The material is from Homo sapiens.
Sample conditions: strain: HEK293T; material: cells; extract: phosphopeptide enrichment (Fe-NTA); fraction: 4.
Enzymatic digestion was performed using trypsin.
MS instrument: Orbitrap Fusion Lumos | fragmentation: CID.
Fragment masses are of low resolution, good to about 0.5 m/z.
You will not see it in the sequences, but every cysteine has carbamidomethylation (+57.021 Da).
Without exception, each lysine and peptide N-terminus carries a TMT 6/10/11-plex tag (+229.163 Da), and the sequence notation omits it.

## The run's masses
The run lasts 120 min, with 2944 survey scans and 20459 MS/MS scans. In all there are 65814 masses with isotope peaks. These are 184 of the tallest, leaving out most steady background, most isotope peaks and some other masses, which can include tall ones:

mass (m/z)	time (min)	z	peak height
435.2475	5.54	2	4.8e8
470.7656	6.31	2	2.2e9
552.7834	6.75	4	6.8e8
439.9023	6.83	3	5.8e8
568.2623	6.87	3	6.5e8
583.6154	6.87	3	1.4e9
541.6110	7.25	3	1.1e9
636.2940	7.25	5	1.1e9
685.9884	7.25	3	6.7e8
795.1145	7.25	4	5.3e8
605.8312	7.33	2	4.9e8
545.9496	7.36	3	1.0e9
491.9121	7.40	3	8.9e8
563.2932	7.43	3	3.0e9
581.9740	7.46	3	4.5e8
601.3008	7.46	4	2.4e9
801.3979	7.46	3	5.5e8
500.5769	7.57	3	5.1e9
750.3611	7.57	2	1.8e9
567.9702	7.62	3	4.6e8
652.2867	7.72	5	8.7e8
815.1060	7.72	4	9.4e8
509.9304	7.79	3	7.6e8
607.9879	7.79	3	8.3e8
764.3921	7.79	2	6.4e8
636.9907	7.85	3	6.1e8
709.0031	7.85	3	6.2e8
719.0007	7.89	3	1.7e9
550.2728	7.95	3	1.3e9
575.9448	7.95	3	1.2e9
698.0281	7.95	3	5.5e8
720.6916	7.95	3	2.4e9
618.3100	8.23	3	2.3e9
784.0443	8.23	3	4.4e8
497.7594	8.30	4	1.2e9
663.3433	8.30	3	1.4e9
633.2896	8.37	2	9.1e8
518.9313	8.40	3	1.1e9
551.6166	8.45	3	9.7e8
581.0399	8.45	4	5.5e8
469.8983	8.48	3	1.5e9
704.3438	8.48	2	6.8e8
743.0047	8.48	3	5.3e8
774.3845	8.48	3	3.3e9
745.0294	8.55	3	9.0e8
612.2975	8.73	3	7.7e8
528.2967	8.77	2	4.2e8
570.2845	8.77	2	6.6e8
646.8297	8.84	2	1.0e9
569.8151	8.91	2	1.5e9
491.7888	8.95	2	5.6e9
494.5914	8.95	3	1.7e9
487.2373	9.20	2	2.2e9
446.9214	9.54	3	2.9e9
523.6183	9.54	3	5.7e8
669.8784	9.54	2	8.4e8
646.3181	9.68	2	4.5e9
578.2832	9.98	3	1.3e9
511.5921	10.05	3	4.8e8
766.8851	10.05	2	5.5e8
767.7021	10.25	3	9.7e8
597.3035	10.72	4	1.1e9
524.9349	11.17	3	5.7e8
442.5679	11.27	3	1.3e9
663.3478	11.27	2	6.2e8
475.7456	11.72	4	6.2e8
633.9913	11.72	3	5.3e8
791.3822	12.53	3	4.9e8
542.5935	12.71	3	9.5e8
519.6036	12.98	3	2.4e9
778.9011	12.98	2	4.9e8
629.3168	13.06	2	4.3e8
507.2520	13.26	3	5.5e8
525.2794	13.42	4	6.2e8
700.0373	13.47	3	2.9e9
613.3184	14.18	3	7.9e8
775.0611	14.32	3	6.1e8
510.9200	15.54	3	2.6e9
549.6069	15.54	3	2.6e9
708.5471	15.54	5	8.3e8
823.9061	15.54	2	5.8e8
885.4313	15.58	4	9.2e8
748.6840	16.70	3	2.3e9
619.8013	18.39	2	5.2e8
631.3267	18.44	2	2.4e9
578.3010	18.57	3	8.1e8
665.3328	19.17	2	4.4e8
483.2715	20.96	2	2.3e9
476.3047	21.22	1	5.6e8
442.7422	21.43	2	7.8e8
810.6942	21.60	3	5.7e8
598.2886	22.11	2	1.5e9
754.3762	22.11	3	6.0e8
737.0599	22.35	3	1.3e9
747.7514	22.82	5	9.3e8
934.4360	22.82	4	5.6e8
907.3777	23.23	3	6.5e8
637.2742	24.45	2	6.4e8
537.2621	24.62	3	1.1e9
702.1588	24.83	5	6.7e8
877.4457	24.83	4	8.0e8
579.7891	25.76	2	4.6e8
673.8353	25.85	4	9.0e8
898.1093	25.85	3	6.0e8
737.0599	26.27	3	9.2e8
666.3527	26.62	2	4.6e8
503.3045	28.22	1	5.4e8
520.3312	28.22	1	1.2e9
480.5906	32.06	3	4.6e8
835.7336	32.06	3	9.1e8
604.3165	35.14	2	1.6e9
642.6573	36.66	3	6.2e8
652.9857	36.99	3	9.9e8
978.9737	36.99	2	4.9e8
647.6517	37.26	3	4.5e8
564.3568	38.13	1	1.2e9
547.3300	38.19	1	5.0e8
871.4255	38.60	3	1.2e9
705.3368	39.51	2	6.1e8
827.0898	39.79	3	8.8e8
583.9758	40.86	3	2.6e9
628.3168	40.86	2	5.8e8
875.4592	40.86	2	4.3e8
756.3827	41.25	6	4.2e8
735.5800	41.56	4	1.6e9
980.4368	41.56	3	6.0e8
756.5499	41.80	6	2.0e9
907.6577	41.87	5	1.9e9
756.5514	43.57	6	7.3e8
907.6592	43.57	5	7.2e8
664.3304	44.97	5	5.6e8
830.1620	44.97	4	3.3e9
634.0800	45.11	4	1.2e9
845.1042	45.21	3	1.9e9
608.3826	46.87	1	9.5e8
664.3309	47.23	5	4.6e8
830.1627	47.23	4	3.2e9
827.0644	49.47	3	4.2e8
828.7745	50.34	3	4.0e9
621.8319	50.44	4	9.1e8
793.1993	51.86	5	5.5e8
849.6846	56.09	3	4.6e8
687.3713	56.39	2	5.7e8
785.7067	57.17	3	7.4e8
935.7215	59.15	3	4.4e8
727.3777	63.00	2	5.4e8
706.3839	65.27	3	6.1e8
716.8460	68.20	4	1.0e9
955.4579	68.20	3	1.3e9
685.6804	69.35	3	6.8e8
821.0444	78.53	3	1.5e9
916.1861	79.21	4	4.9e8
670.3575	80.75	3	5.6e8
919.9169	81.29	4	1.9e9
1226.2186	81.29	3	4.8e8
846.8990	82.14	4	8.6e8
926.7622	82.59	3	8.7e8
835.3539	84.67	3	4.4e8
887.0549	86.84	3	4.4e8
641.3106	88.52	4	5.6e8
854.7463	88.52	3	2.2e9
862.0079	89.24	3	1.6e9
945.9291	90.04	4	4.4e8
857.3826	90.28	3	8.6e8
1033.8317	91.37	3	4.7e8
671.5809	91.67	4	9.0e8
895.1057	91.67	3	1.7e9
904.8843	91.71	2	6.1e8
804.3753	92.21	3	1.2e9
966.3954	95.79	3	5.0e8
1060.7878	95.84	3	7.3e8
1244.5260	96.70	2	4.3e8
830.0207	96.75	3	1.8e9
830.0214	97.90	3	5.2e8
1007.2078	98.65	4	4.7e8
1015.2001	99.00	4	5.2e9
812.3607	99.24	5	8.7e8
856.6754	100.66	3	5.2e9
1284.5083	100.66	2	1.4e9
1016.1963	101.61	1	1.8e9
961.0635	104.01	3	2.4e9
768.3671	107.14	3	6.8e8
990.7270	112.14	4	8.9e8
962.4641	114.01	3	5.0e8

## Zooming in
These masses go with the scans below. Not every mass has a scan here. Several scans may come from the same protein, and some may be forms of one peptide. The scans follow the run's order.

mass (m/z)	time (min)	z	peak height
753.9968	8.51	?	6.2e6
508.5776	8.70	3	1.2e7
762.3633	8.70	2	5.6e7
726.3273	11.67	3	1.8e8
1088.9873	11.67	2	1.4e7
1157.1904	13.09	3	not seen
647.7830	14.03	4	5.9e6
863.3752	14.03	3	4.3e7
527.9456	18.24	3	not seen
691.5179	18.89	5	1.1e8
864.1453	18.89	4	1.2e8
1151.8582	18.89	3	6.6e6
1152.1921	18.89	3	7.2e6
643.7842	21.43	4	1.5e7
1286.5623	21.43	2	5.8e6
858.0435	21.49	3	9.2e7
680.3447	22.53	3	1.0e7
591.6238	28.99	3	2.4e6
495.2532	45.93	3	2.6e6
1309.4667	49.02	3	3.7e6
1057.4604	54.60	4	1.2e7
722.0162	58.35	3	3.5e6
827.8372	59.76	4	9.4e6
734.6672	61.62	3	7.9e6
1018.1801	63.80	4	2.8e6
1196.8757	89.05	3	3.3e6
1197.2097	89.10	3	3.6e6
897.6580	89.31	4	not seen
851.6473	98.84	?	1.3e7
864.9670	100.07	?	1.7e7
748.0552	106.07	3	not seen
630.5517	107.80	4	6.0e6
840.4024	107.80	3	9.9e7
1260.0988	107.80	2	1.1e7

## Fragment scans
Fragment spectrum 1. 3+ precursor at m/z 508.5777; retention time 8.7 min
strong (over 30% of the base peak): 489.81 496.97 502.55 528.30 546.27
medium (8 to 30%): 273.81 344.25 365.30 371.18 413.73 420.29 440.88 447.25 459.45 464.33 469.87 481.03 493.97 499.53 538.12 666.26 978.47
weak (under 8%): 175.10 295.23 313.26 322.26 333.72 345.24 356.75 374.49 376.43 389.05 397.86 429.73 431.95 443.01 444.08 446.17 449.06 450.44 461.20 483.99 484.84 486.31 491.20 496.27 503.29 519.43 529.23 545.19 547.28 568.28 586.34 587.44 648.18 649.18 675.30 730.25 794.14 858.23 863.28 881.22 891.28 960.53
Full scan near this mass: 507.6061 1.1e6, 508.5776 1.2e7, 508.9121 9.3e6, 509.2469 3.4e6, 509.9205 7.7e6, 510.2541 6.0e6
Suggested sequence: NMAPSQQS(+79.97)PVR (99%)
From: Abl interactor 2 (ABI2, Q9NYB9)
Assigned peaks: y1+ at 175.10; b3++ or y2+ at 273.81; y5++ at 333.72; b1+ at 344.25; y3+ at 371.18; y6++ at 397.86; b6++ at 429.73; y8-H3PO4++ or y7++ at 440.88; a2+ at 447.25; y8++ at 489.81; b7++ at 493.97; parent-H2O+++ at 502.55; b8-H3PO4++ or b3-H2O+ at 528.30; y4+ at 538.12; b3+ at 546.27; b3+ M+1 at 547.28; y5+ at 666.26; b10++ at 675.30; b5+ at 730.25; y7+ at 881.22; y8+ at 978.47

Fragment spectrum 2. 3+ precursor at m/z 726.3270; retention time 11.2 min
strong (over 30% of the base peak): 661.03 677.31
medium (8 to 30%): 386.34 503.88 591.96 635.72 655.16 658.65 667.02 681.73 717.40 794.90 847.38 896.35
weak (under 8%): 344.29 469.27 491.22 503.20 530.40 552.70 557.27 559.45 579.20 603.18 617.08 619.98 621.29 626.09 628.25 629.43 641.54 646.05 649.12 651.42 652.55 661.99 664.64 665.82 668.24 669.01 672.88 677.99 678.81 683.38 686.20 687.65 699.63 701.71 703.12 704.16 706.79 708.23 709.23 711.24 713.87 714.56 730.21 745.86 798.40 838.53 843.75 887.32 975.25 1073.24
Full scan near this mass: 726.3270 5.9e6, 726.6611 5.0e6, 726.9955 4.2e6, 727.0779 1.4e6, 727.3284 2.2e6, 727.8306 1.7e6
Suggested sequence: RPPKS(+79.97)PEEEGQMS(+79.97)S (50%) / RPPKS(+79.97)PEEEGQMSS(+79.97) (45%)
Too few site-determining ions to place the modification firmly.
From: Serine/arginine-rich splicing factor 8 (SRSF8, Q9BRL6)
Assigned peaks (best match): b1+ at 386.34; y5-H3PO4+ at 491.22; b5-H3PO4++ at 503.88; b7-H3PO4++ at 617.08; b12+++ at 635.72; b7++ at 665.82; b8-H3PO4++ at 681.73; b9-H3PO4++ at 745.86; b9++ at 794.90; b11-H3PO4++ at 838.53; y7+ or y13-H3PO4++ at 847.38; y13++ at 896.35; y9+ at 1073.24

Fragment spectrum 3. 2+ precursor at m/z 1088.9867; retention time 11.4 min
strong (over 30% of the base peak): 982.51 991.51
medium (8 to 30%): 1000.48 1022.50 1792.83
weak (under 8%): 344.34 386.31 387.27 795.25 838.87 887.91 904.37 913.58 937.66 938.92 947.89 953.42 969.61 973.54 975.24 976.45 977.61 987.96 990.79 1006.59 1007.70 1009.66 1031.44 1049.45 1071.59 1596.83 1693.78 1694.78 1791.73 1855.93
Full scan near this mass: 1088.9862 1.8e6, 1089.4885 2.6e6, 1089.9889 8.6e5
Suggested sequence: RPPKS(+79.97)PEEEGQMS(+79.97)S (65%) / RPPKS(+79.97)PEEEGQMSS(+79.97) (25%)
Too few site-determining ions to place the modification firmly.
From: Serine/arginine-rich splicing factor 8 (SRSF8, Q9BRL6)
Assigned peaks (best match): b1+ at 386.31; b1+ M+1 at 387.27; b9++ at 795.25; b4+ at 937.66; y8+ at 976.45; y8+ M+1 at 977.61; b13-H3PO4++ at 987.96; b5-H3PO4+ at 1006.59; y12-H3PO4+ at 1596.83; y13-H3PO4+ at 1693.78; y12+ at 1694.78; y13+ at 1791.73

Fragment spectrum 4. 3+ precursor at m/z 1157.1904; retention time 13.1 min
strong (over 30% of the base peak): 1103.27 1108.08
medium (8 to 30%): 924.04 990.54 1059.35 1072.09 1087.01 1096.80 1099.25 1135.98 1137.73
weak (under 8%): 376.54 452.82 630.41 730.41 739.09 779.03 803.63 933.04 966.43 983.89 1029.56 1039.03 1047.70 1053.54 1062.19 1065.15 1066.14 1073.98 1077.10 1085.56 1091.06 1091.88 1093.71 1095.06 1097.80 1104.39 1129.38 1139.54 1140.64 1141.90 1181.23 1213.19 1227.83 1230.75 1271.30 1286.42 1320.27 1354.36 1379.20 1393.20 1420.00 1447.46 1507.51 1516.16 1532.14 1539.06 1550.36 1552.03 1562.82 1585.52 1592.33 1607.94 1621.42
Suggested sequence: KM(+15.99)S(+79.97)DDEDDDEEEYGKEEHEK (90%)
From: Transcription elongation factor SPT6 (SUPT6H, Q7KZ85)
Assigned peaks: y12++ at 990.54; b13-H3PO4++ at 1029.56; y14-H2O++ at 1096.80; y16++ at 1227.83; y19-H3PO4++ at 1393.20

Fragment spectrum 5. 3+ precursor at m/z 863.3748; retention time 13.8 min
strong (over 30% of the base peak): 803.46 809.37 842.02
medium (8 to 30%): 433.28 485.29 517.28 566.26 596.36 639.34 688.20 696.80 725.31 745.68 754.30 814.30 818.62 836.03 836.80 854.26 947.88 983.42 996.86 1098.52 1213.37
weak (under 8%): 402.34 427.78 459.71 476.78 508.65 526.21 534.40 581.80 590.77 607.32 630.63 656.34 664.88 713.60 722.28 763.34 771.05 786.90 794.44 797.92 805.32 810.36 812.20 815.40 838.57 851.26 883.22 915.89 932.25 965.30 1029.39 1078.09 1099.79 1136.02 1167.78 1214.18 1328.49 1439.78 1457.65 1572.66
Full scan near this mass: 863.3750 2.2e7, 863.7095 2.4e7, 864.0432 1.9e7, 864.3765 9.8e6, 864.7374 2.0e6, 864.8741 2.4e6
Suggested sequence: KM(+15.99)S(+79.97)DDEDDDEEEYGK (99%)
From: Transcription elongation factor SPT6 (SUPT6H, Q7KZ85)
Assigned peaks: b3-H3PO4++ at 402.34; y5++ at 427.78; y2+ at 433.28; b4-H3PO4++ at 459.71; b4++ at 508.65; b5-H3PO4++ at 517.28; b5++ at 566.26; b6-H3PO4++ at 581.80; y3+ at 596.36; y8++ at 607.32; b7-H3PO4++ at 639.34; y9++ at 664.88; b7++ at 688.20; b8-H3PO4++ at 696.80; y4+ at 725.31; b8++ at 745.68; b9-H3PO4++ at 754.30; y11++ at 786.90; b9++ or b3-H3PO4+ at 803.46; b10-H3PO4++ at 818.62; y5+ at 854.26; b11++ at 932.25; b12-H3PO4++ at 947.88; y6+ at 983.42; b12++ at 996.86; b13-H3PO4++ at 1029.39; y7+ at 1098.52; y8+ at 1213.37; y8+ M+1 at 1214.18; y9+ at 1328.49; y10+ at 1457.65; y11+ at 1572.66

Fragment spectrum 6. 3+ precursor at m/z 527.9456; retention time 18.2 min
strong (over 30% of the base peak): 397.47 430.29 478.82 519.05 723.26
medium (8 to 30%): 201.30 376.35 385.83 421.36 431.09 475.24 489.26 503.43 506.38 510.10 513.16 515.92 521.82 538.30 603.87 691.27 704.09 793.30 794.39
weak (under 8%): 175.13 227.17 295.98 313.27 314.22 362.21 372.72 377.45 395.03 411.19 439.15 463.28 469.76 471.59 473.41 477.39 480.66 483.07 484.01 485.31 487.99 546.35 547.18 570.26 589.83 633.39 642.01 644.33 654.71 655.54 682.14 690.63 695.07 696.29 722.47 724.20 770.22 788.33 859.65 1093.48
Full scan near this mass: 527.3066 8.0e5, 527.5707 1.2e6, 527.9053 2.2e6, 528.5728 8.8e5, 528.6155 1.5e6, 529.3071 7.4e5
Suggested sequence: TS(+79.97)PQPESGIK (80%) / T(+79.97)SPQPESGIK (20%)
Too few site-determining ions to place the modification firmly.
From: RILP-like protein 1 (RILPL1, Q5EBL4)
Assigned peaks (best match): y1+ at 376.35; y1+ M+1 at 377.45; y6-H2O++ at 421.36; y6++ at 430.29; b7-H3PO4++ at 469.76; b6++ at 475.24; y2+ at 489.26; b7++ at 519.05; b8-H2O++ at 538.30; y3+ at 546.35; b9++ at 603.87; y4+ at 633.39; b5-H3PO4+ at 722.47; b4+ at 723.26; b4+ M+1 at 724.20; y6+ at 859.65; b8+ at 1093.48

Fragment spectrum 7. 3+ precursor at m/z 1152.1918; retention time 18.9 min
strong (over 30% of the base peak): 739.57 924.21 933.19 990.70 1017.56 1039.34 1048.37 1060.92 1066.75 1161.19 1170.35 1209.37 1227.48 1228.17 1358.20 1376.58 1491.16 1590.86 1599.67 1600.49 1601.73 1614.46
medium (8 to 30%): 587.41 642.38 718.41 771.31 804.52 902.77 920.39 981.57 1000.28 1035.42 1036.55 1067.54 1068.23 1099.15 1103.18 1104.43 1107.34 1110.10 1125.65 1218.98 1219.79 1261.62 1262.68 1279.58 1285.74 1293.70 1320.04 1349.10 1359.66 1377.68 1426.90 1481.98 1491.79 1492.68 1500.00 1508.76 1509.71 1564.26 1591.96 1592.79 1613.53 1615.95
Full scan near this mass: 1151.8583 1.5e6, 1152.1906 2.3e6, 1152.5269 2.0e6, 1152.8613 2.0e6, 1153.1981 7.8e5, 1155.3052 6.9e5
Suggested sequence: KMS(+79.97)DDEDDDEEEYGKEEHEK as its M+1 isotope (99%)
From: Transcription elongation factor SPT6 (SUPT6H, Q7KZ85)
Assigned peaks: b1+ at 587.41; y3+ at 642.38; b2+ at 718.41; y8++ at 739.57; y4+ at 771.31; b11++ or y11-H2O++ at 924.21; y11++ at 933.19; y12++ at 990.70; b5-H3PO4+ at 1017.56; y13++ at 1048.37; b14++ at 1099.15; y15++ at 1170.35; y16++ at 1227.48; b7-H3PO4+ at 1261.62; b7-H3PO4+ M+1 at 1262.68; b7+ at 1359.66; b8-H3PO4+ at 1376.58; b8-H3PO4+ M+1 at 1377.68; b19-H3PO4++ at 1491.16; b9-H3PO4+ at 1491.79; b9-H3PO4+ M+1 at 1492.68

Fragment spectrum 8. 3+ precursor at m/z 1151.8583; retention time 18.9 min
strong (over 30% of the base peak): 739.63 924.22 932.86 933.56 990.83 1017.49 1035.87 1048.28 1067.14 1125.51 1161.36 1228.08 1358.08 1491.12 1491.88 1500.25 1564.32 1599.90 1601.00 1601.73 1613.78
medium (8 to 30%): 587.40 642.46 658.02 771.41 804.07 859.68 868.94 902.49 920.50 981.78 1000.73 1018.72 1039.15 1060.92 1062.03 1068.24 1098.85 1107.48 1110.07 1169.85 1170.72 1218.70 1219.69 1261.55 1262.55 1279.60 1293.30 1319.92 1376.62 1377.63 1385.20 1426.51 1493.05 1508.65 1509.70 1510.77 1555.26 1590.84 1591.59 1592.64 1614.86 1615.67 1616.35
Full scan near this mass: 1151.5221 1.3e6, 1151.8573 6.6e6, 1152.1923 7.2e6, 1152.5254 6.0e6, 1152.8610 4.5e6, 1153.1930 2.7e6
Suggested sequence: KMS(+79.97)DDEDDDEEEYGKEEHEK (99%)
From: Transcription elongation factor SPT6 (SUPT6H, Q7KZ85)
Assigned peaks: b1+ at 587.40; y3+ at 642.46; y7++ at 658.02; y8++ at 739.63; y4+ at 771.41; y9++ at 804.07; y10-H2O++ or b10++ at 859.68; y10++ at 868.94; b4-H3PO4+ at 902.49; y11++ at 932.86; y12++ at 990.83; b5-H3PO4+ at 1017.49; y13-H2O++ at 1039.15; y13++ at 1048.28; b14++ at 1098.85; y16-H2O++ at 1218.70; b7-H3PO4+ at 1261.55; b7-H3PO4+ M+1 at 1262.55; b16-H3PO4++ at 1293.30; b17-H3PO4++ at 1358.08; b8-H3PO4+ at 1376.62; b8-H3PO4+ M+1 at 1377.63; y19-H3PO4++ at 1385.20; b18-H3PO4++ at 1426.51; b19-H3PO4++ at 1491.12

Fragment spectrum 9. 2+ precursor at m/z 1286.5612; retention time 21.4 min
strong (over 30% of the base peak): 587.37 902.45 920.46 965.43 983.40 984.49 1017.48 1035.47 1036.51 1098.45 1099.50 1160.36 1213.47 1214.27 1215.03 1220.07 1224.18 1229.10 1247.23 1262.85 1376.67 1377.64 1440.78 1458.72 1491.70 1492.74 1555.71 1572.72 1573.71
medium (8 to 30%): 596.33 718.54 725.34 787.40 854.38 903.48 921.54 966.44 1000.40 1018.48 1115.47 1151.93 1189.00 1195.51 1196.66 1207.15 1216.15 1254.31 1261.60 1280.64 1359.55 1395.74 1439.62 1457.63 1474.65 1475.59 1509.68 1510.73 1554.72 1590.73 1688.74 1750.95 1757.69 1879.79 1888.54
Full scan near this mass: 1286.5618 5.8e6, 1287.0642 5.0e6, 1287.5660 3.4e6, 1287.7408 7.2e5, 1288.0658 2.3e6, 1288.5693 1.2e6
Against scan 5, the neutral mass is about 15.99 Da lighter. Shared peaks include scan 5's y3+, y4+, y5+, y6+, y7+, y8+, y10+ and y11+.
Suggested sequence: KMS(+79.97)DDEDDDEEEYGK (99%)
From: Transcription elongation factor SPT6 (SUPT6H, Q7KZ85)
Assigned peaks: b1+ at 587.37; y3+ at 596.33; b2+ at 718.54; y4+ at 725.34; b3-H3PO4+ at 787.40; y5+ at 854.38; b4-H3PO4+ at 902.45; b4-H3PO4+ M+1 at 903.48; y6+ at 983.40; b4+ at 1000.40; b5-H3PO4+ at 1017.48; b5-H3PO4+ M+1 at 1018.48; y7+ at 1098.45; b5+ at 1115.47; y8-H2O+ at 1195.51; y8+ at 1213.47; y8+ M+1 at 1214.27; b7-H3PO4+ at 1261.60; b7+ at 1359.55; b8-H3PO4+ at 1376.67; y10-H2O+ at 1439.62; y10+ at 1457.63; b8+ at 1474.65; b9-H3PO4+ at 1491.70; y11+ at 1572.72

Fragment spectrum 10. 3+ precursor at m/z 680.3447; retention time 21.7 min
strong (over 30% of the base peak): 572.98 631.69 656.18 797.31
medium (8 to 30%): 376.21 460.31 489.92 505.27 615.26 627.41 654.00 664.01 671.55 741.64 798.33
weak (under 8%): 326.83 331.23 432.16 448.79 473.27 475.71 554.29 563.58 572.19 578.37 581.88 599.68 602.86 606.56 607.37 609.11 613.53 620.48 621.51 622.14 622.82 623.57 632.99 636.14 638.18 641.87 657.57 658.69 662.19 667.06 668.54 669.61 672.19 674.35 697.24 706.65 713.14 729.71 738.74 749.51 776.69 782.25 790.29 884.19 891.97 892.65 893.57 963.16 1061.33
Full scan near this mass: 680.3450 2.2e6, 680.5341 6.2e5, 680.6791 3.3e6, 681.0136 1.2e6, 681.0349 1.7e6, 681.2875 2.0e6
Suggested sequence: TEPRPPAPS(+79.97)PPSAAAGAR (75%) / another sequence or form (25%)
From: SCRIB overlapping open reading frame protein (SCRIB, C0HLS1), if the peptide is right
Assigned peaks: b1+ at 331.23; a2+ at 432.16; b2+ at 460.31; b7++ at 489.92; b9-H3PO4++ at 572.98; y13++ at 615.26; y14++ at 664.01; y15++ or y16-H3PO4++ at 741.64; y16++ at 790.29; y9+ at 797.31; y9+ M+1 at 798.33; y11+ at 1061.33

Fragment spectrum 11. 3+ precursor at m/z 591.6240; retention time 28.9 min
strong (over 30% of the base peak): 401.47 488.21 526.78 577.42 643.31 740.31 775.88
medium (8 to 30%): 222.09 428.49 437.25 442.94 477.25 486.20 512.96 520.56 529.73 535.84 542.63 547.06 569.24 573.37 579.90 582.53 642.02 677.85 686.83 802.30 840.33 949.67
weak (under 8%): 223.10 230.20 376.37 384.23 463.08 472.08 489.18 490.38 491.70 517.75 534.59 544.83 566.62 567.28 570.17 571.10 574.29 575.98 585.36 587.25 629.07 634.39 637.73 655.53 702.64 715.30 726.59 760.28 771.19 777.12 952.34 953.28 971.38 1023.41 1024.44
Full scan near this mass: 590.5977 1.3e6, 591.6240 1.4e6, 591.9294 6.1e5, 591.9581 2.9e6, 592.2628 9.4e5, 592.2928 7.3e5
Suggested sequence: TSSVS(+79.97)SISQVSPER (45%) / TS(+79.97)SVSSISQVSPER (15%) / TSSVSS(+79.97)ISQVSPER (15%) / TSS(+79.97)VSSISQVSPER (10%)
Too few site-determining ions to place the modification firmly.
From: Phosphatidylinositol 4-kinase alpha (PI4KA, P42356)
Assigned peaks (best match): y3-NH3+ at 384.23; y7++ or y3+ at 401.47; b7-H3PO4++ at 437.25; a3+ or b7-H2O++ at 477.25; b7++ at 486.20; y4+ at 488.21; y4+ M+1 at 489.18; b8++ at 529.73; b9-H3PO4++ at 544.83; y5-H2O+ at 569.24; y5-H2O+ M+1 at 570.17; y5+ at 587.25; b10++ at 643.31; b11-H2O++ at 677.85; b11++ or b12-H3PO4++ at 686.83; y6+ at 715.30; b6-H3PO4+ at 760.28; b5+ at 771.19; y7+ at 802.30; b6-H2O+ at 840.33; b7+ at 971.38

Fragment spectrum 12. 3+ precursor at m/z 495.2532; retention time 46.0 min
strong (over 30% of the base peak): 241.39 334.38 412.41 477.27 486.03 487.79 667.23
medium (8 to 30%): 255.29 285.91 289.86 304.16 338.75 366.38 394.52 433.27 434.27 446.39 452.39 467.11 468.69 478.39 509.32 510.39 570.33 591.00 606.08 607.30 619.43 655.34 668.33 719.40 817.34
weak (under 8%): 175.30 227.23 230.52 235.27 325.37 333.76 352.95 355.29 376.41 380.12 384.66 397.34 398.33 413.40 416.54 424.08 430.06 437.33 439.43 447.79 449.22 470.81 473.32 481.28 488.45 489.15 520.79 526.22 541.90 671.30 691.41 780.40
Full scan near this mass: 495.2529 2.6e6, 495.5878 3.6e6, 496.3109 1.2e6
Suggested sequence: LS(+79.97)PPLPHEER (99%)
From: Centrosomal protein of 164 kDa (CEP164, Q9UPV0)
Assigned peaks: y1+ at 175.30; y4++ at 285.91; y2+ at 304.16; y5++ at 334.38; b2-H3PO4+ at 412.41; b2-H3PO4+ M+1 at 413.40; y3+ at 433.27; y7++ at 439.43; b7-H3PO4++ at 477.27; y8++ at 487.79; b3-H3PO4+ at 509.32; b8-H3PO4++ at 541.90; y4+ at 570.33; b8++ at 591.00; b9++ at 655.34; y5+ at 667.23; y5+ M+1 at 668.33; b5-H3PO4+ at 719.40; y6+ at 780.40; b5+ at 817.34

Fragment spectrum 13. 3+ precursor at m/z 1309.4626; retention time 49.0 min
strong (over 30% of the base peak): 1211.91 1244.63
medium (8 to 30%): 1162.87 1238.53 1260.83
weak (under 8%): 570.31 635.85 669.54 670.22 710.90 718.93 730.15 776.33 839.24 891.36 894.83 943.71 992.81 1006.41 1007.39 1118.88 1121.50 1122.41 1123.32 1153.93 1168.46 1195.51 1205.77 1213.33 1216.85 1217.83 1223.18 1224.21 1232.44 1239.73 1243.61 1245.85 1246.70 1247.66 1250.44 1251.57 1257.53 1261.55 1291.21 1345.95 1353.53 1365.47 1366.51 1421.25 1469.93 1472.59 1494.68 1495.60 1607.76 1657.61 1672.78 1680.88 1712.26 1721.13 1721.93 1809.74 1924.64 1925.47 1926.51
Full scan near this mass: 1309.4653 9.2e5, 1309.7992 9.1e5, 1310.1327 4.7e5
Suggested sequence: GFINDDDDEDEGEEDEGS(+79.97)DS(+79.97)GDS(+79.97)EDDVGHK (80%) / another sequence or form (20%)
From: Transcription elongation factor SPT6 (SUPT6H, Q7KZ85), if the peptide is right
Assigned peaks: y3+ at 570.31; y4+ at 669.54; y11-H3PO4++ at 718.93; b6+ at 891.36; b7+ at 1006.41; b7+ M+1 at 1007.39; b8+ at 1121.50; b8+ M+1 at 1122.41; y8+ at 1195.51; y19++ at 1216.85; b9+ at 1250.44; b10+ at 1365.47; b11+ at 1494.68; b11+ M+1 at 1495.60; b14+ at 1809.74; b15+ at 1924.64; b15+ M+1 at 1925.47

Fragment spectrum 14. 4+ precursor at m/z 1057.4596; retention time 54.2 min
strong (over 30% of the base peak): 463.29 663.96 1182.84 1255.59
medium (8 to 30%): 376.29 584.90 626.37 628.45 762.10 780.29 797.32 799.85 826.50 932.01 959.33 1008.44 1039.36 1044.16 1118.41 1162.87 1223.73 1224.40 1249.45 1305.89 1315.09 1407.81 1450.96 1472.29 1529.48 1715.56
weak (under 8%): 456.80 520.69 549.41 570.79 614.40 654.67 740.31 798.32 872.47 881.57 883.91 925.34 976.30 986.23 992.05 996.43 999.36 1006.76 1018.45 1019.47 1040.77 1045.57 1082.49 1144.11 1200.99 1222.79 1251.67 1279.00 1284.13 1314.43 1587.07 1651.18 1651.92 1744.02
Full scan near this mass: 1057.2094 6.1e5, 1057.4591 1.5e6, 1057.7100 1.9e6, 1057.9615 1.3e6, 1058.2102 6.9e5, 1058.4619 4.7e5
Suggested sequence: REPGGWGAGASAPVEDDS(+79.97)DAETYGEENDEQGNYSK as its M+1 isotope (90%) / REPGGWGAGASAPVEDDSDAETY(+79.97)GEENDEQGNYSK as its M+1 isotope (5%)
Too few site-determining ions to place the modification firmly.
From: Cell death regulator Aven (AVEN, Q9NQS1)
Assigned peaks (best match): y1+ at 376.29; b6++ at 456.80; y2+ at 463.29; b8++ at 520.69; b9++ at 549.41; b10++ at 584.90; y3+ at 626.37; b11++ at 628.45; b12++ at 663.96; y4+ at 740.31; b14++ at 762.10; y5-NH3+ at 780.29; y5+ at 797.32; y5+ M+1 at 798.32; y12++ at 799.85; b15++ at 826.50; y13++ at 881.57; b16++ at 883.91; y6+ at 925.34; y14++ at 932.01; b18-H3PO4++ at 976.30; y15++ at 996.43; b8+ at 1040.77; b19++ at 1082.49; b20++ at 1118.41; b21++ at 1182.84; b22-H2O++ or b22-NH3++ at 1224.40; b11+ at 1255.59; y20-H2O++ at 1279.00; b23-H2O++ or b23-NH3++ at 1305.89; b23++ at 1314.43; b25++ at 1407.81; y23++ at 1450.96; b26++ at 1472.29; b27++ or y25++ at 1529.48; b29++ at 1651.18; b15+ at 1651.92; b30++ at 1715.56

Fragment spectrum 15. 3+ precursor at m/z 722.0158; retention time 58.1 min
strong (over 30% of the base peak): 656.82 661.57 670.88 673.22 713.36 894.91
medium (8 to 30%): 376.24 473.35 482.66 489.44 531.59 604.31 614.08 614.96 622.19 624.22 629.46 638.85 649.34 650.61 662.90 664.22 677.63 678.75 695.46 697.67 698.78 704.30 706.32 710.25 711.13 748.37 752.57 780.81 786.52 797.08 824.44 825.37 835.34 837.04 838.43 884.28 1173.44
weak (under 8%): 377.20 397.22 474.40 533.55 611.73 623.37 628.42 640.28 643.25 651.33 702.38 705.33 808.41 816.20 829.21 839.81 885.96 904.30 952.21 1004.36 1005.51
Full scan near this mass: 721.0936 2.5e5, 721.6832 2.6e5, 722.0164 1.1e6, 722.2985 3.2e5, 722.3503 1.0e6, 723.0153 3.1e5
Suggested sequence: TCS(+79.97)PESQQIYGDIK (75%) / T(+79.97)CSPESQQIYGDIK (15%)
Too few site-determining ions to place the modification firmly.
From: FLYWCH-type zinc finger-containing protein 1 (FLYWCH1, Q4VC44)
Assigned peaks (best match): y1+ at 376.24; y1+ M+1 at 377.20; b2-H2O+ at 473.35; b2-H2O+ M+1 at 474.40; y2+ at 489.44; y7++ at 533.55; y3+ at 604.31; b9-H3PO4++ at 622.19; b3-H2O+ at 640.28; y4+ at 661.57; b9++ at 670.88; b10++ at 752.57; b11++ at 780.81; b5-H3PO4+ at 786.52; y5+ at 824.44; y5+ M+1 at 825.37; b12++ at 838.43; b5+ at 884.28; b13-H2O++ at 885.96; b13++ at 894.91

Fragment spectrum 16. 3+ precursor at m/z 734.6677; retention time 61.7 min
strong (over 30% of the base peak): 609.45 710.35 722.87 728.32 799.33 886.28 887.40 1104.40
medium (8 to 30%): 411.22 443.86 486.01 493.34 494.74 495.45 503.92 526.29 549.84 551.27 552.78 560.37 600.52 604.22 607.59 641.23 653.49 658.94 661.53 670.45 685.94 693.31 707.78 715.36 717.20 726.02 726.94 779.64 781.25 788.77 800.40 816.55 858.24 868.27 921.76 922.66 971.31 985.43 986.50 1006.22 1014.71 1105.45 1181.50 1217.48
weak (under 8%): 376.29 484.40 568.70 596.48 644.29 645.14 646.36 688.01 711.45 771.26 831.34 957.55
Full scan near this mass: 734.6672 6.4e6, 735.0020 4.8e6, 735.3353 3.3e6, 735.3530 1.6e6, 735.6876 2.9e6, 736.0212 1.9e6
Suggested sequence: SSS(+79.97)MSSIDLVSASDDVHR (35%) / S(+79.97)SSMSSIDLVSASDDVHR (30%) / SS(+79.97)SMSSIDLVSASDDVHR (25%) / SSSMS(+79.97)SIDLVSASDDVHR (5%)
Too few site-determining ions to place the modification firmly.
From: Ceramide transfer protein (CERT1, Q9Y5P4)
Assigned peaks (best match): a2+ at 376.29; y3+ at 411.22; y8++ at 443.86; y9-H2O++ at 484.40; y9++ at 493.34; y4+ at 526.29; y10++ at 549.84; b9-H3PO4++ at 560.37; y16+++ or b9-H2O++ at 600.52; b4-H3PO4+ at 604.22; y11++ at 607.59; b9++ at 609.45; y5+ at 641.23; b11-H3PO4++ at 653.49; b10++ at 658.94; b11-H2O++ at 693.31; y13++ at 707.78; y6+ at 728.32; b5-H2O+ at 771.26; b13++ or y7-H2O+ at 781.25; y7+ at 799.33; y7+ M+1 at 800.40; y15++ at 816.55; b6-H2O+ at 858.24; y8+ at 886.28; y8+ M+1 at 887.40; y9+ at 985.43; y9+ M+1 at 986.50; b17++ at 1014.71; b8+ at 1104.40; b8+ M+1 at 1105.45; b9+ at 1217.48

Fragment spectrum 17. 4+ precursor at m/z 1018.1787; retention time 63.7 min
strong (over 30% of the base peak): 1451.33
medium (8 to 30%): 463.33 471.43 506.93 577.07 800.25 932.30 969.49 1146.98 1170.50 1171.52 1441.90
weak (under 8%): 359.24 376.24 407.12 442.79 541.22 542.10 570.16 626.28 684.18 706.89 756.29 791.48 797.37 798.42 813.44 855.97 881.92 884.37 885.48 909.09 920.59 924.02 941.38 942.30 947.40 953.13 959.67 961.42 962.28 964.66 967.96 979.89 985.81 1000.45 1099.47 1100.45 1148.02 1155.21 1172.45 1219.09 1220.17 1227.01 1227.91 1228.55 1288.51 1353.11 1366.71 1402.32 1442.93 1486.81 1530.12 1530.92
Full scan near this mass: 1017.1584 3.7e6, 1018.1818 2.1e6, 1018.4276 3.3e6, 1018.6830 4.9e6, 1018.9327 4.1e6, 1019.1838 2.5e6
Suggested sequence: EPGGWGAGASAPVEDDS(+79.97)DAETYGEENDEQGNYSK (45%) / EPGGWGAGASAPVEDDSDAET(+79.97)YGEENDEQGNYSK (45%) / EPGGWGAGASAPVEDDSDAETY(+79.97)GEENDEQGNYSK (10%)
Too few site-determining ions to place the modification firmly.
From: Cell death regulator Aven (AVEN, Q9NQS1)
Assigned peaks (best match): y1+ at 376.24; y2+ at 463.33; b8++ at 471.43; b9++ at 506.93; b4+ at 570.16; y3+ at 626.28; y10++ at 706.89; b5+ at 756.29; y5+ at 797.37; y5+ M+1 at 798.42; y12++ at 800.25; b6+ at 813.44; b7+ at 884.37; b7+ M+1 at 885.48; y14++ at 932.30; b8+ at 941.38; b8+ M+1 at 942.30; b10+ at 1099.47; b10+ M+1 at 1100.45; b11+ at 1170.50; b11+ M+1 at 1171.52; b13+ at 1366.71; b26++ at 1451.33

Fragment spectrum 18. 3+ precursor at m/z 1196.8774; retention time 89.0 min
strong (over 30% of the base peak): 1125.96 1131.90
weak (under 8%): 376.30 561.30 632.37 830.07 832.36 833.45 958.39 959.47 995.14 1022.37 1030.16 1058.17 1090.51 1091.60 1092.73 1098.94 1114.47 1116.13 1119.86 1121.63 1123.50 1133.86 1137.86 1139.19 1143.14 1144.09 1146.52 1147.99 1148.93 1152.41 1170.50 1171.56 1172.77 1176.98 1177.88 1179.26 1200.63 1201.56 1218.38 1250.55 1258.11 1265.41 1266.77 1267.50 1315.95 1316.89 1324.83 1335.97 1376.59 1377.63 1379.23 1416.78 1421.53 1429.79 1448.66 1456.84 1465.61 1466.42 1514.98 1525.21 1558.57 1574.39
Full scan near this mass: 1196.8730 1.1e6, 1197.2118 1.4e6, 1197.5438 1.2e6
Suggested sequence: DSQGLLDSSLMAS(+79.97)GTASRS(+79.97)EDEESLAGQK as its M+1 isotope (15%) / DSQGLLDSSLMASGTAS(+79.97)RS(+79.97)EDEESLAGQK as its M+1 isotope (10%) / DSQGLLDSSLMAS(+79.97)GTAS(+79.97)RSEDEESLAGQK as its M+1 isotope (10%) / DSQGLLDSSLMAS(+79.97)GT(+79.97)ASRSEDEESLAGQK as its M+1 isotope (5%) / another sequence or form (60%)
Too few site-determining ions to place the modification firmly.
From: Microspherule protein 1 (MCRS1, Q96EZ8), if the peptide is right
Assigned peaks (best match): y3+ at 561.30; y6+ at 832.36; b7+ at 958.39; y8+ at 1090.51; y8+ M+1 at 1091.60; y19-H3PO4++ at 1123.50; b20-H3PO4++ at 1143.14; y22-H3PO4++ at 1266.77

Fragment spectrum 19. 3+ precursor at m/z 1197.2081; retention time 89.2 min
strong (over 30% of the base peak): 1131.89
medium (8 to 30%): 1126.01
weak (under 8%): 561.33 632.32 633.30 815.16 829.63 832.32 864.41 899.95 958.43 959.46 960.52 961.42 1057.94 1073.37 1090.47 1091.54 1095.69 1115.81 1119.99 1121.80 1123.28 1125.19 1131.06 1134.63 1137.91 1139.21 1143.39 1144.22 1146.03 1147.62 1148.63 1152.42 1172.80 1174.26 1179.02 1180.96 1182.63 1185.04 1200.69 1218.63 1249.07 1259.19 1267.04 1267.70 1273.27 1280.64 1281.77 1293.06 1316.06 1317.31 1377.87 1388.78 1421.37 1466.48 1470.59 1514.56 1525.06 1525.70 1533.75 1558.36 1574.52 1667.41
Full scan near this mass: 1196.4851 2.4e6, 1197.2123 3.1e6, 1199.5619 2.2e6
Suggested sequence: DSQGLLDS(+79.97)S(+79.97)LMASGTASRSEDEESLAGQK as its M+2 isotope (20%) / DSQGLLDS(+79.97)SLMAS(+79.97)GTASRSEDEESLAGQK as its M+2 isotope (10%) / DSQGLLDS(+79.97)SLMASGTASRS(+79.97)EDEESLAGQK as its M+2 isotope (5%) / DSQGLLDS(+79.97)SLMASGTAS(+79.97)RSEDEESLAGQK as its M+2 isotope (5%) / another sequence or form (60%)
Too few site-determining ions to place the modification firmly.
From: Microspherule protein 1 (MCRS1, Q96EZ8), if the peptide is right
Assigned peaks (best match): b7+ at 958.43; b7+ M+1 at 959.46; y8+ at 1090.47; b20-H3PO4++ at 1143.39

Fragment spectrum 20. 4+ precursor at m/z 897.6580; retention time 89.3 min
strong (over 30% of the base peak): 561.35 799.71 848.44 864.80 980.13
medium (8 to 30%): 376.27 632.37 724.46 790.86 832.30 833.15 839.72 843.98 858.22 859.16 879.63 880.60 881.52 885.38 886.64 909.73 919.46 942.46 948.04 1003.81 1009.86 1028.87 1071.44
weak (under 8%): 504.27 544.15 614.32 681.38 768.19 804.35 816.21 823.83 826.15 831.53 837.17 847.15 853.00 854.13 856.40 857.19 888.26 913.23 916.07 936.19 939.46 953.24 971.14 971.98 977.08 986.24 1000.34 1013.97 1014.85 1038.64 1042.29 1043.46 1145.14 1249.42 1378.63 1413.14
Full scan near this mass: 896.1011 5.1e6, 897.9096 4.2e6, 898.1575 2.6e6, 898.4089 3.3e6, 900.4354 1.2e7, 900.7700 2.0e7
Suggested sequence: DS(+79.97)QGLLDSSLMASGTASRS(+79.97)EDEESLAGQK (10%) / DS(+79.97)QGLLDSSLMASGTAS(+79.97)RSEDEESLAGQK (10%) / DS(+79.97)QGLLDSS(+79.97)LMASGTASRSEDEESLAGQK (5%) / DS(+79.97)QGLLDS(+79.97)SLMASGTASRSEDEESLAGQK (5%) / another sequence or form (70%)
Too few site-determining ions to place the modification firmly.
From: Microspherule protein 1 (MCRS1, Q96EZ8), if the peptide is right
Assigned peaks (best match): y1+ at 376.27; y2+ at 504.27; y3+ at 561.35; y4+ at 632.37; y13-H3PO4++ at 823.83; y6+ at 832.30; b7+ at 1038.64; b21++ at 1249.42; b23++ at 1378.63

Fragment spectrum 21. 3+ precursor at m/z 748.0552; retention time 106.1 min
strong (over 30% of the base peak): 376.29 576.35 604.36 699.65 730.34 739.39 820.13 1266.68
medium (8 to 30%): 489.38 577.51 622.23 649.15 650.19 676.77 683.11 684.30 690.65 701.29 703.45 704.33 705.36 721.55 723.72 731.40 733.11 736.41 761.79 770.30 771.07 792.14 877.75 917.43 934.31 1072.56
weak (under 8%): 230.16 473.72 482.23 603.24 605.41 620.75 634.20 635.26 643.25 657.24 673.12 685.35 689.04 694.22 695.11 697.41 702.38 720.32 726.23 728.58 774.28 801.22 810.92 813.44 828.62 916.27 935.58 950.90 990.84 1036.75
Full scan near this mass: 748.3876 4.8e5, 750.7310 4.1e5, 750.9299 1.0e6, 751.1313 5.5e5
Suggested sequence: LELVES(+79.97)LDSDEVDLK (65%) / LELVESLDS(+79.97)DEVDLK (30%)
Too few site-determining ions to place the modification firmly.
From: Neuron navigator 1 (NAV1, Q8NEY1)
Assigned peaks (best match): y1+ at 376.29; y2+ at 489.38; y3+ at 604.36; y3+ M+1 at 605.41; y4+ at 703.45; b11-H3PO4++ at 721.55; b11++ at 770.30; b12-H2O++ at 810.92; b5+ at 813.44; b12++ at 820.13; b13-H3PO4++ at 828.62; b13++ at 877.75; b14++ at 934.31

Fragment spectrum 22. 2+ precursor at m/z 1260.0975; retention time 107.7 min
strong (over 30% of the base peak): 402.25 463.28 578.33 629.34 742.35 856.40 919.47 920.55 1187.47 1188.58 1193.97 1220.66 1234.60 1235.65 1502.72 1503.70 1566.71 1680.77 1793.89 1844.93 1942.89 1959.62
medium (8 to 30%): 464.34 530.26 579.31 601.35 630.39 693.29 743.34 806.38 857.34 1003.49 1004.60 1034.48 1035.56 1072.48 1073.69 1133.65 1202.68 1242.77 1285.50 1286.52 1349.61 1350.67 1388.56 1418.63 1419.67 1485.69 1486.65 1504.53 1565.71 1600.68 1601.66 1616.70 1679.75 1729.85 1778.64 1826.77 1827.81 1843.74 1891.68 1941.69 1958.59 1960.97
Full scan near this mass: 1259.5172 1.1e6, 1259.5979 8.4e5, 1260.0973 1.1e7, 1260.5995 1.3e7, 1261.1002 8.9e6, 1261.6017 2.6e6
Suggested sequence: GDQVLNFS(+79.97)DAEDLIDDSK (99%)
From: Microspherule protein 1 (MCRS1, Q96EZ8)
Assigned peaks: b2+ at 402.25; y2+ at 463.28; y2+ M+1 at 464.34; b3+ at 530.26; y3+ at 578.33; y3+ M+1 at 579.31; a4+ at 601.35; b4+ at 629.34; b4+ M+1 at 630.39; y4+ at 693.29; b5+ at 742.35; b5+ M+1 at 743.34; y5+ at 806.38; b6+ at 856.40; b6+ M+1 at 857.34; y6+ at 919.47; y6+ M+1 at 920.55; b7+ at 1003.49; y7+ at 1034.48; y7+ M+1 at 1035.56; b8-H3PO4+ at 1072.48; b9-H3PO4+ at 1187.47; y9+ at 1234.60; b9+ at 1285.50; y10+ at 1349.61; y11-H3PO4+ at 1418.63; b11+ at 1485.69; b11+ M+1 at 1486.65; b12-H3PO4+ at 1502.72; y12-H3PO4+ at 1565.71; b12+ at 1600.68; y13-H3PO4+ at 1679.75; b14+ at 1826.77; b15-H3PO4+ at 1843.74; b15+ at 1941.69

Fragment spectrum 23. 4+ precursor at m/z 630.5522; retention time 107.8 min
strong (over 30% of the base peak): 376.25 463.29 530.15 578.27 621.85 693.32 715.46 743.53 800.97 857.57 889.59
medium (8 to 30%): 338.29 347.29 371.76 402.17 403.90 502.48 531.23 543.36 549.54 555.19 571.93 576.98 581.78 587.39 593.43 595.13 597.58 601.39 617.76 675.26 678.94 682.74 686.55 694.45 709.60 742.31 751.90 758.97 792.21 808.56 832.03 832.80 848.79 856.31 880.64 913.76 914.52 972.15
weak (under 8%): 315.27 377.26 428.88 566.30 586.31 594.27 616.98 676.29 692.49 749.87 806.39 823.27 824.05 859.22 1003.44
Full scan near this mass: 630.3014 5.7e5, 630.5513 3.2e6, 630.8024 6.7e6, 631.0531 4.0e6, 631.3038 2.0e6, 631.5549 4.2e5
The same neutral mass as scan 22, in a different charge state and at about the same time. Shared peaks include scan 22's b2+, b3+, b5+, b7+, y2+, y3+, y4+ and y5+.
Suggested sequence: GDQVLNFS(+79.97)DAEDLIDDSK (99%)
From: Microspherule protein 1 (MCRS1, Q96EZ8)
Assigned peaks: y4++ at 347.29; y1+ at 376.25; y1+ M+1 at 377.26; b2+ at 402.17; y5++ at 403.90; y2+ at 463.29; b3+ at 530.15; b3+ M+1 at 531.23; y3+ at 578.27; y9++ at 617.76; y10++ or y4-H2O+ at 675.26; b10++ at 678.94; y4+ at 693.32; b5+ at 742.31; b11++ at 743.53; y11-H2O++ at 749.87; b12-H3PO4++ at 751.90; y11++ at 758.97; b12++ at 800.97; y5+ at 806.39; b13-H3PO4++ at 808.56; y12-H2O++ at 823.27; b13++ at 857.57; y13++ at 889.59; b7+ at 1003.44

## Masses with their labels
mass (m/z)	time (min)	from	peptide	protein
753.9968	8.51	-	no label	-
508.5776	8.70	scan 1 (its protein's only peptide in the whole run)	NMAPSQQS(+79.97)PVR	ABI2 (rests on one peptide)
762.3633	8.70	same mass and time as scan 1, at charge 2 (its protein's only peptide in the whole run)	NMAPSQQS(+79.97)PVR	ABI2 (rests on one peptide)
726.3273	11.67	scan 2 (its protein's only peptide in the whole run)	RPPKS(+79.97)PEEEGQMS(+79.97)S (site uncertain)	SRSF8 (rests on one peptide)
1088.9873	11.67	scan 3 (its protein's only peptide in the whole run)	RPPKS(+79.97)PEEEGQMS(+79.97)S (site uncertain)	SRSF8 (rests on one peptide)
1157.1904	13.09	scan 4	KM(+15.99)S(+79.97)DDEDDDEEEYGKEEHEK	SUPT6H
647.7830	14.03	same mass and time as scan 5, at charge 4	KM(+15.99)S(+79.97)DDEDDDEEEYGK	SUPT6H
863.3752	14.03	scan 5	KM(+15.99)S(+79.97)DDEDDDEEEYGK	SUPT6H
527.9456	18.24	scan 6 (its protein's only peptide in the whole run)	TS(+79.97)PQPESGIK (site uncertain)	RILPL1 (rests on one peptide)
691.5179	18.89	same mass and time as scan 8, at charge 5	KMS(+79.97)DDEDDDEEEYGKEEHEK	SUPT6H
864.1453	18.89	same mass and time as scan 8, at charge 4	KMS(+79.97)DDEDDDEEEYGKEEHEK	SUPT6H
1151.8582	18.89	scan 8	KMS(+79.97)DDEDDDEEEYGKEEHEK	SUPT6H
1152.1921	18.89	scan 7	KMS(+79.97)DDEDDDEEEYGKEEHEK as its M+1 isotope	SUPT6H
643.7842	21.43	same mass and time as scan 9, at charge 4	KMS(+79.97)DDEDDDEEEYGK	SUPT6H
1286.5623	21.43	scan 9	KMS(+79.97)DDEDDDEEEYGK	SUPT6H
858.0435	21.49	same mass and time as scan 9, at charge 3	KMS(+79.97)DDEDDDEEEYGK	SUPT6H
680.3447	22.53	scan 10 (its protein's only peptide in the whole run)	TEPRPPAPS(+79.97)PPSAAAGAR (uncertain)	SCRIB, if the peptide is right (rests on one peptide)
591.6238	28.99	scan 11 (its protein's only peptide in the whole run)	TSSVS(+79.97)SISQVSPER (site uncertain)	PI4KA (rests on one peptide)
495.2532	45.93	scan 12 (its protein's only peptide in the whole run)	LS(+79.97)PPLPHEER	CEP164 (rests on one peptide)
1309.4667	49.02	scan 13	GFINDDDDEDEGEEDEGS(+79.97)DS(+79.97)GDS(+79.97)EDDVGHK (uncertain)	SUPT6H, if the peptide is right
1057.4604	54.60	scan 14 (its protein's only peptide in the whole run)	REPGGWGAGASAPVEDDS(+79.97)DAETYGEENDEQGNYSK as its M+1 isotope (site uncertain)	AVEN (rests on one peptide)
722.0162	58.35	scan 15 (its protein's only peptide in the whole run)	TCS(+79.97)PESQQIYGDIK (site uncertain)	FLYWCH1 (rests on one peptide)
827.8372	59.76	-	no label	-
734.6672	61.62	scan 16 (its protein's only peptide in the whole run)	SSS(+79.97)MSSIDLVSASDDVHR (site uncertain)	CERT1 (rests on one peptide)
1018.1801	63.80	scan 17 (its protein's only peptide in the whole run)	EPGGWGAGASAPVEDDS(+79.97)DAETYGEENDEQGNYSK (site uncertain)	AVEN (rests on one peptide)
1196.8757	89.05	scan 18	DSQGLLDSSLMAS(+79.97)GTASRS(+79.97)EDEESLAGQK as its M+1 isotope (only a guess)	MCRS1, if the peptide is right
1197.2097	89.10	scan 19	DSQGLLDS(+79.97)S(+79.97)LMASGTASRSEDEESLAGQK as its M+2 isotope (only a guess)	MCRS1, if the peptide is right
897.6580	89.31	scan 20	DS(+79.97)QGLLDSSLMASGTASRS(+79.97)EDEESLAGQK (only a guess)	MCRS1, if the peptide is right
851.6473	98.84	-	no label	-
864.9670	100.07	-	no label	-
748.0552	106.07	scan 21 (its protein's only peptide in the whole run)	LELVES(+79.97)LDSDEVDLK (site uncertain)	NAV1 (rests on one peptide)
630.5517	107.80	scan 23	GDQVLNFS(+79.97)DAEDLIDDSK	MCRS1
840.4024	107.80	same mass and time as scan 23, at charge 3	GDQVLNFS(+79.97)DAEDLIDDSK	MCRS1
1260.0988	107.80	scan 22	GDQVLNFS(+79.97)DAEDLIDDSK	MCRS1

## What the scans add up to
- Scans 4, 5, 7, 8 and 9: 2 peptides of Transcription elongation factor SPT6 (SUPT6H, Q7KZ85). These scans cover residues 123-142 of its 1726 residues. Scan 13 may belong here too.
- Scans 14 and 17: 2 peptides of Cell death regulator Aven (AVEN, Q9NQS1). These scans cover residues 77-111 of its 362 residues.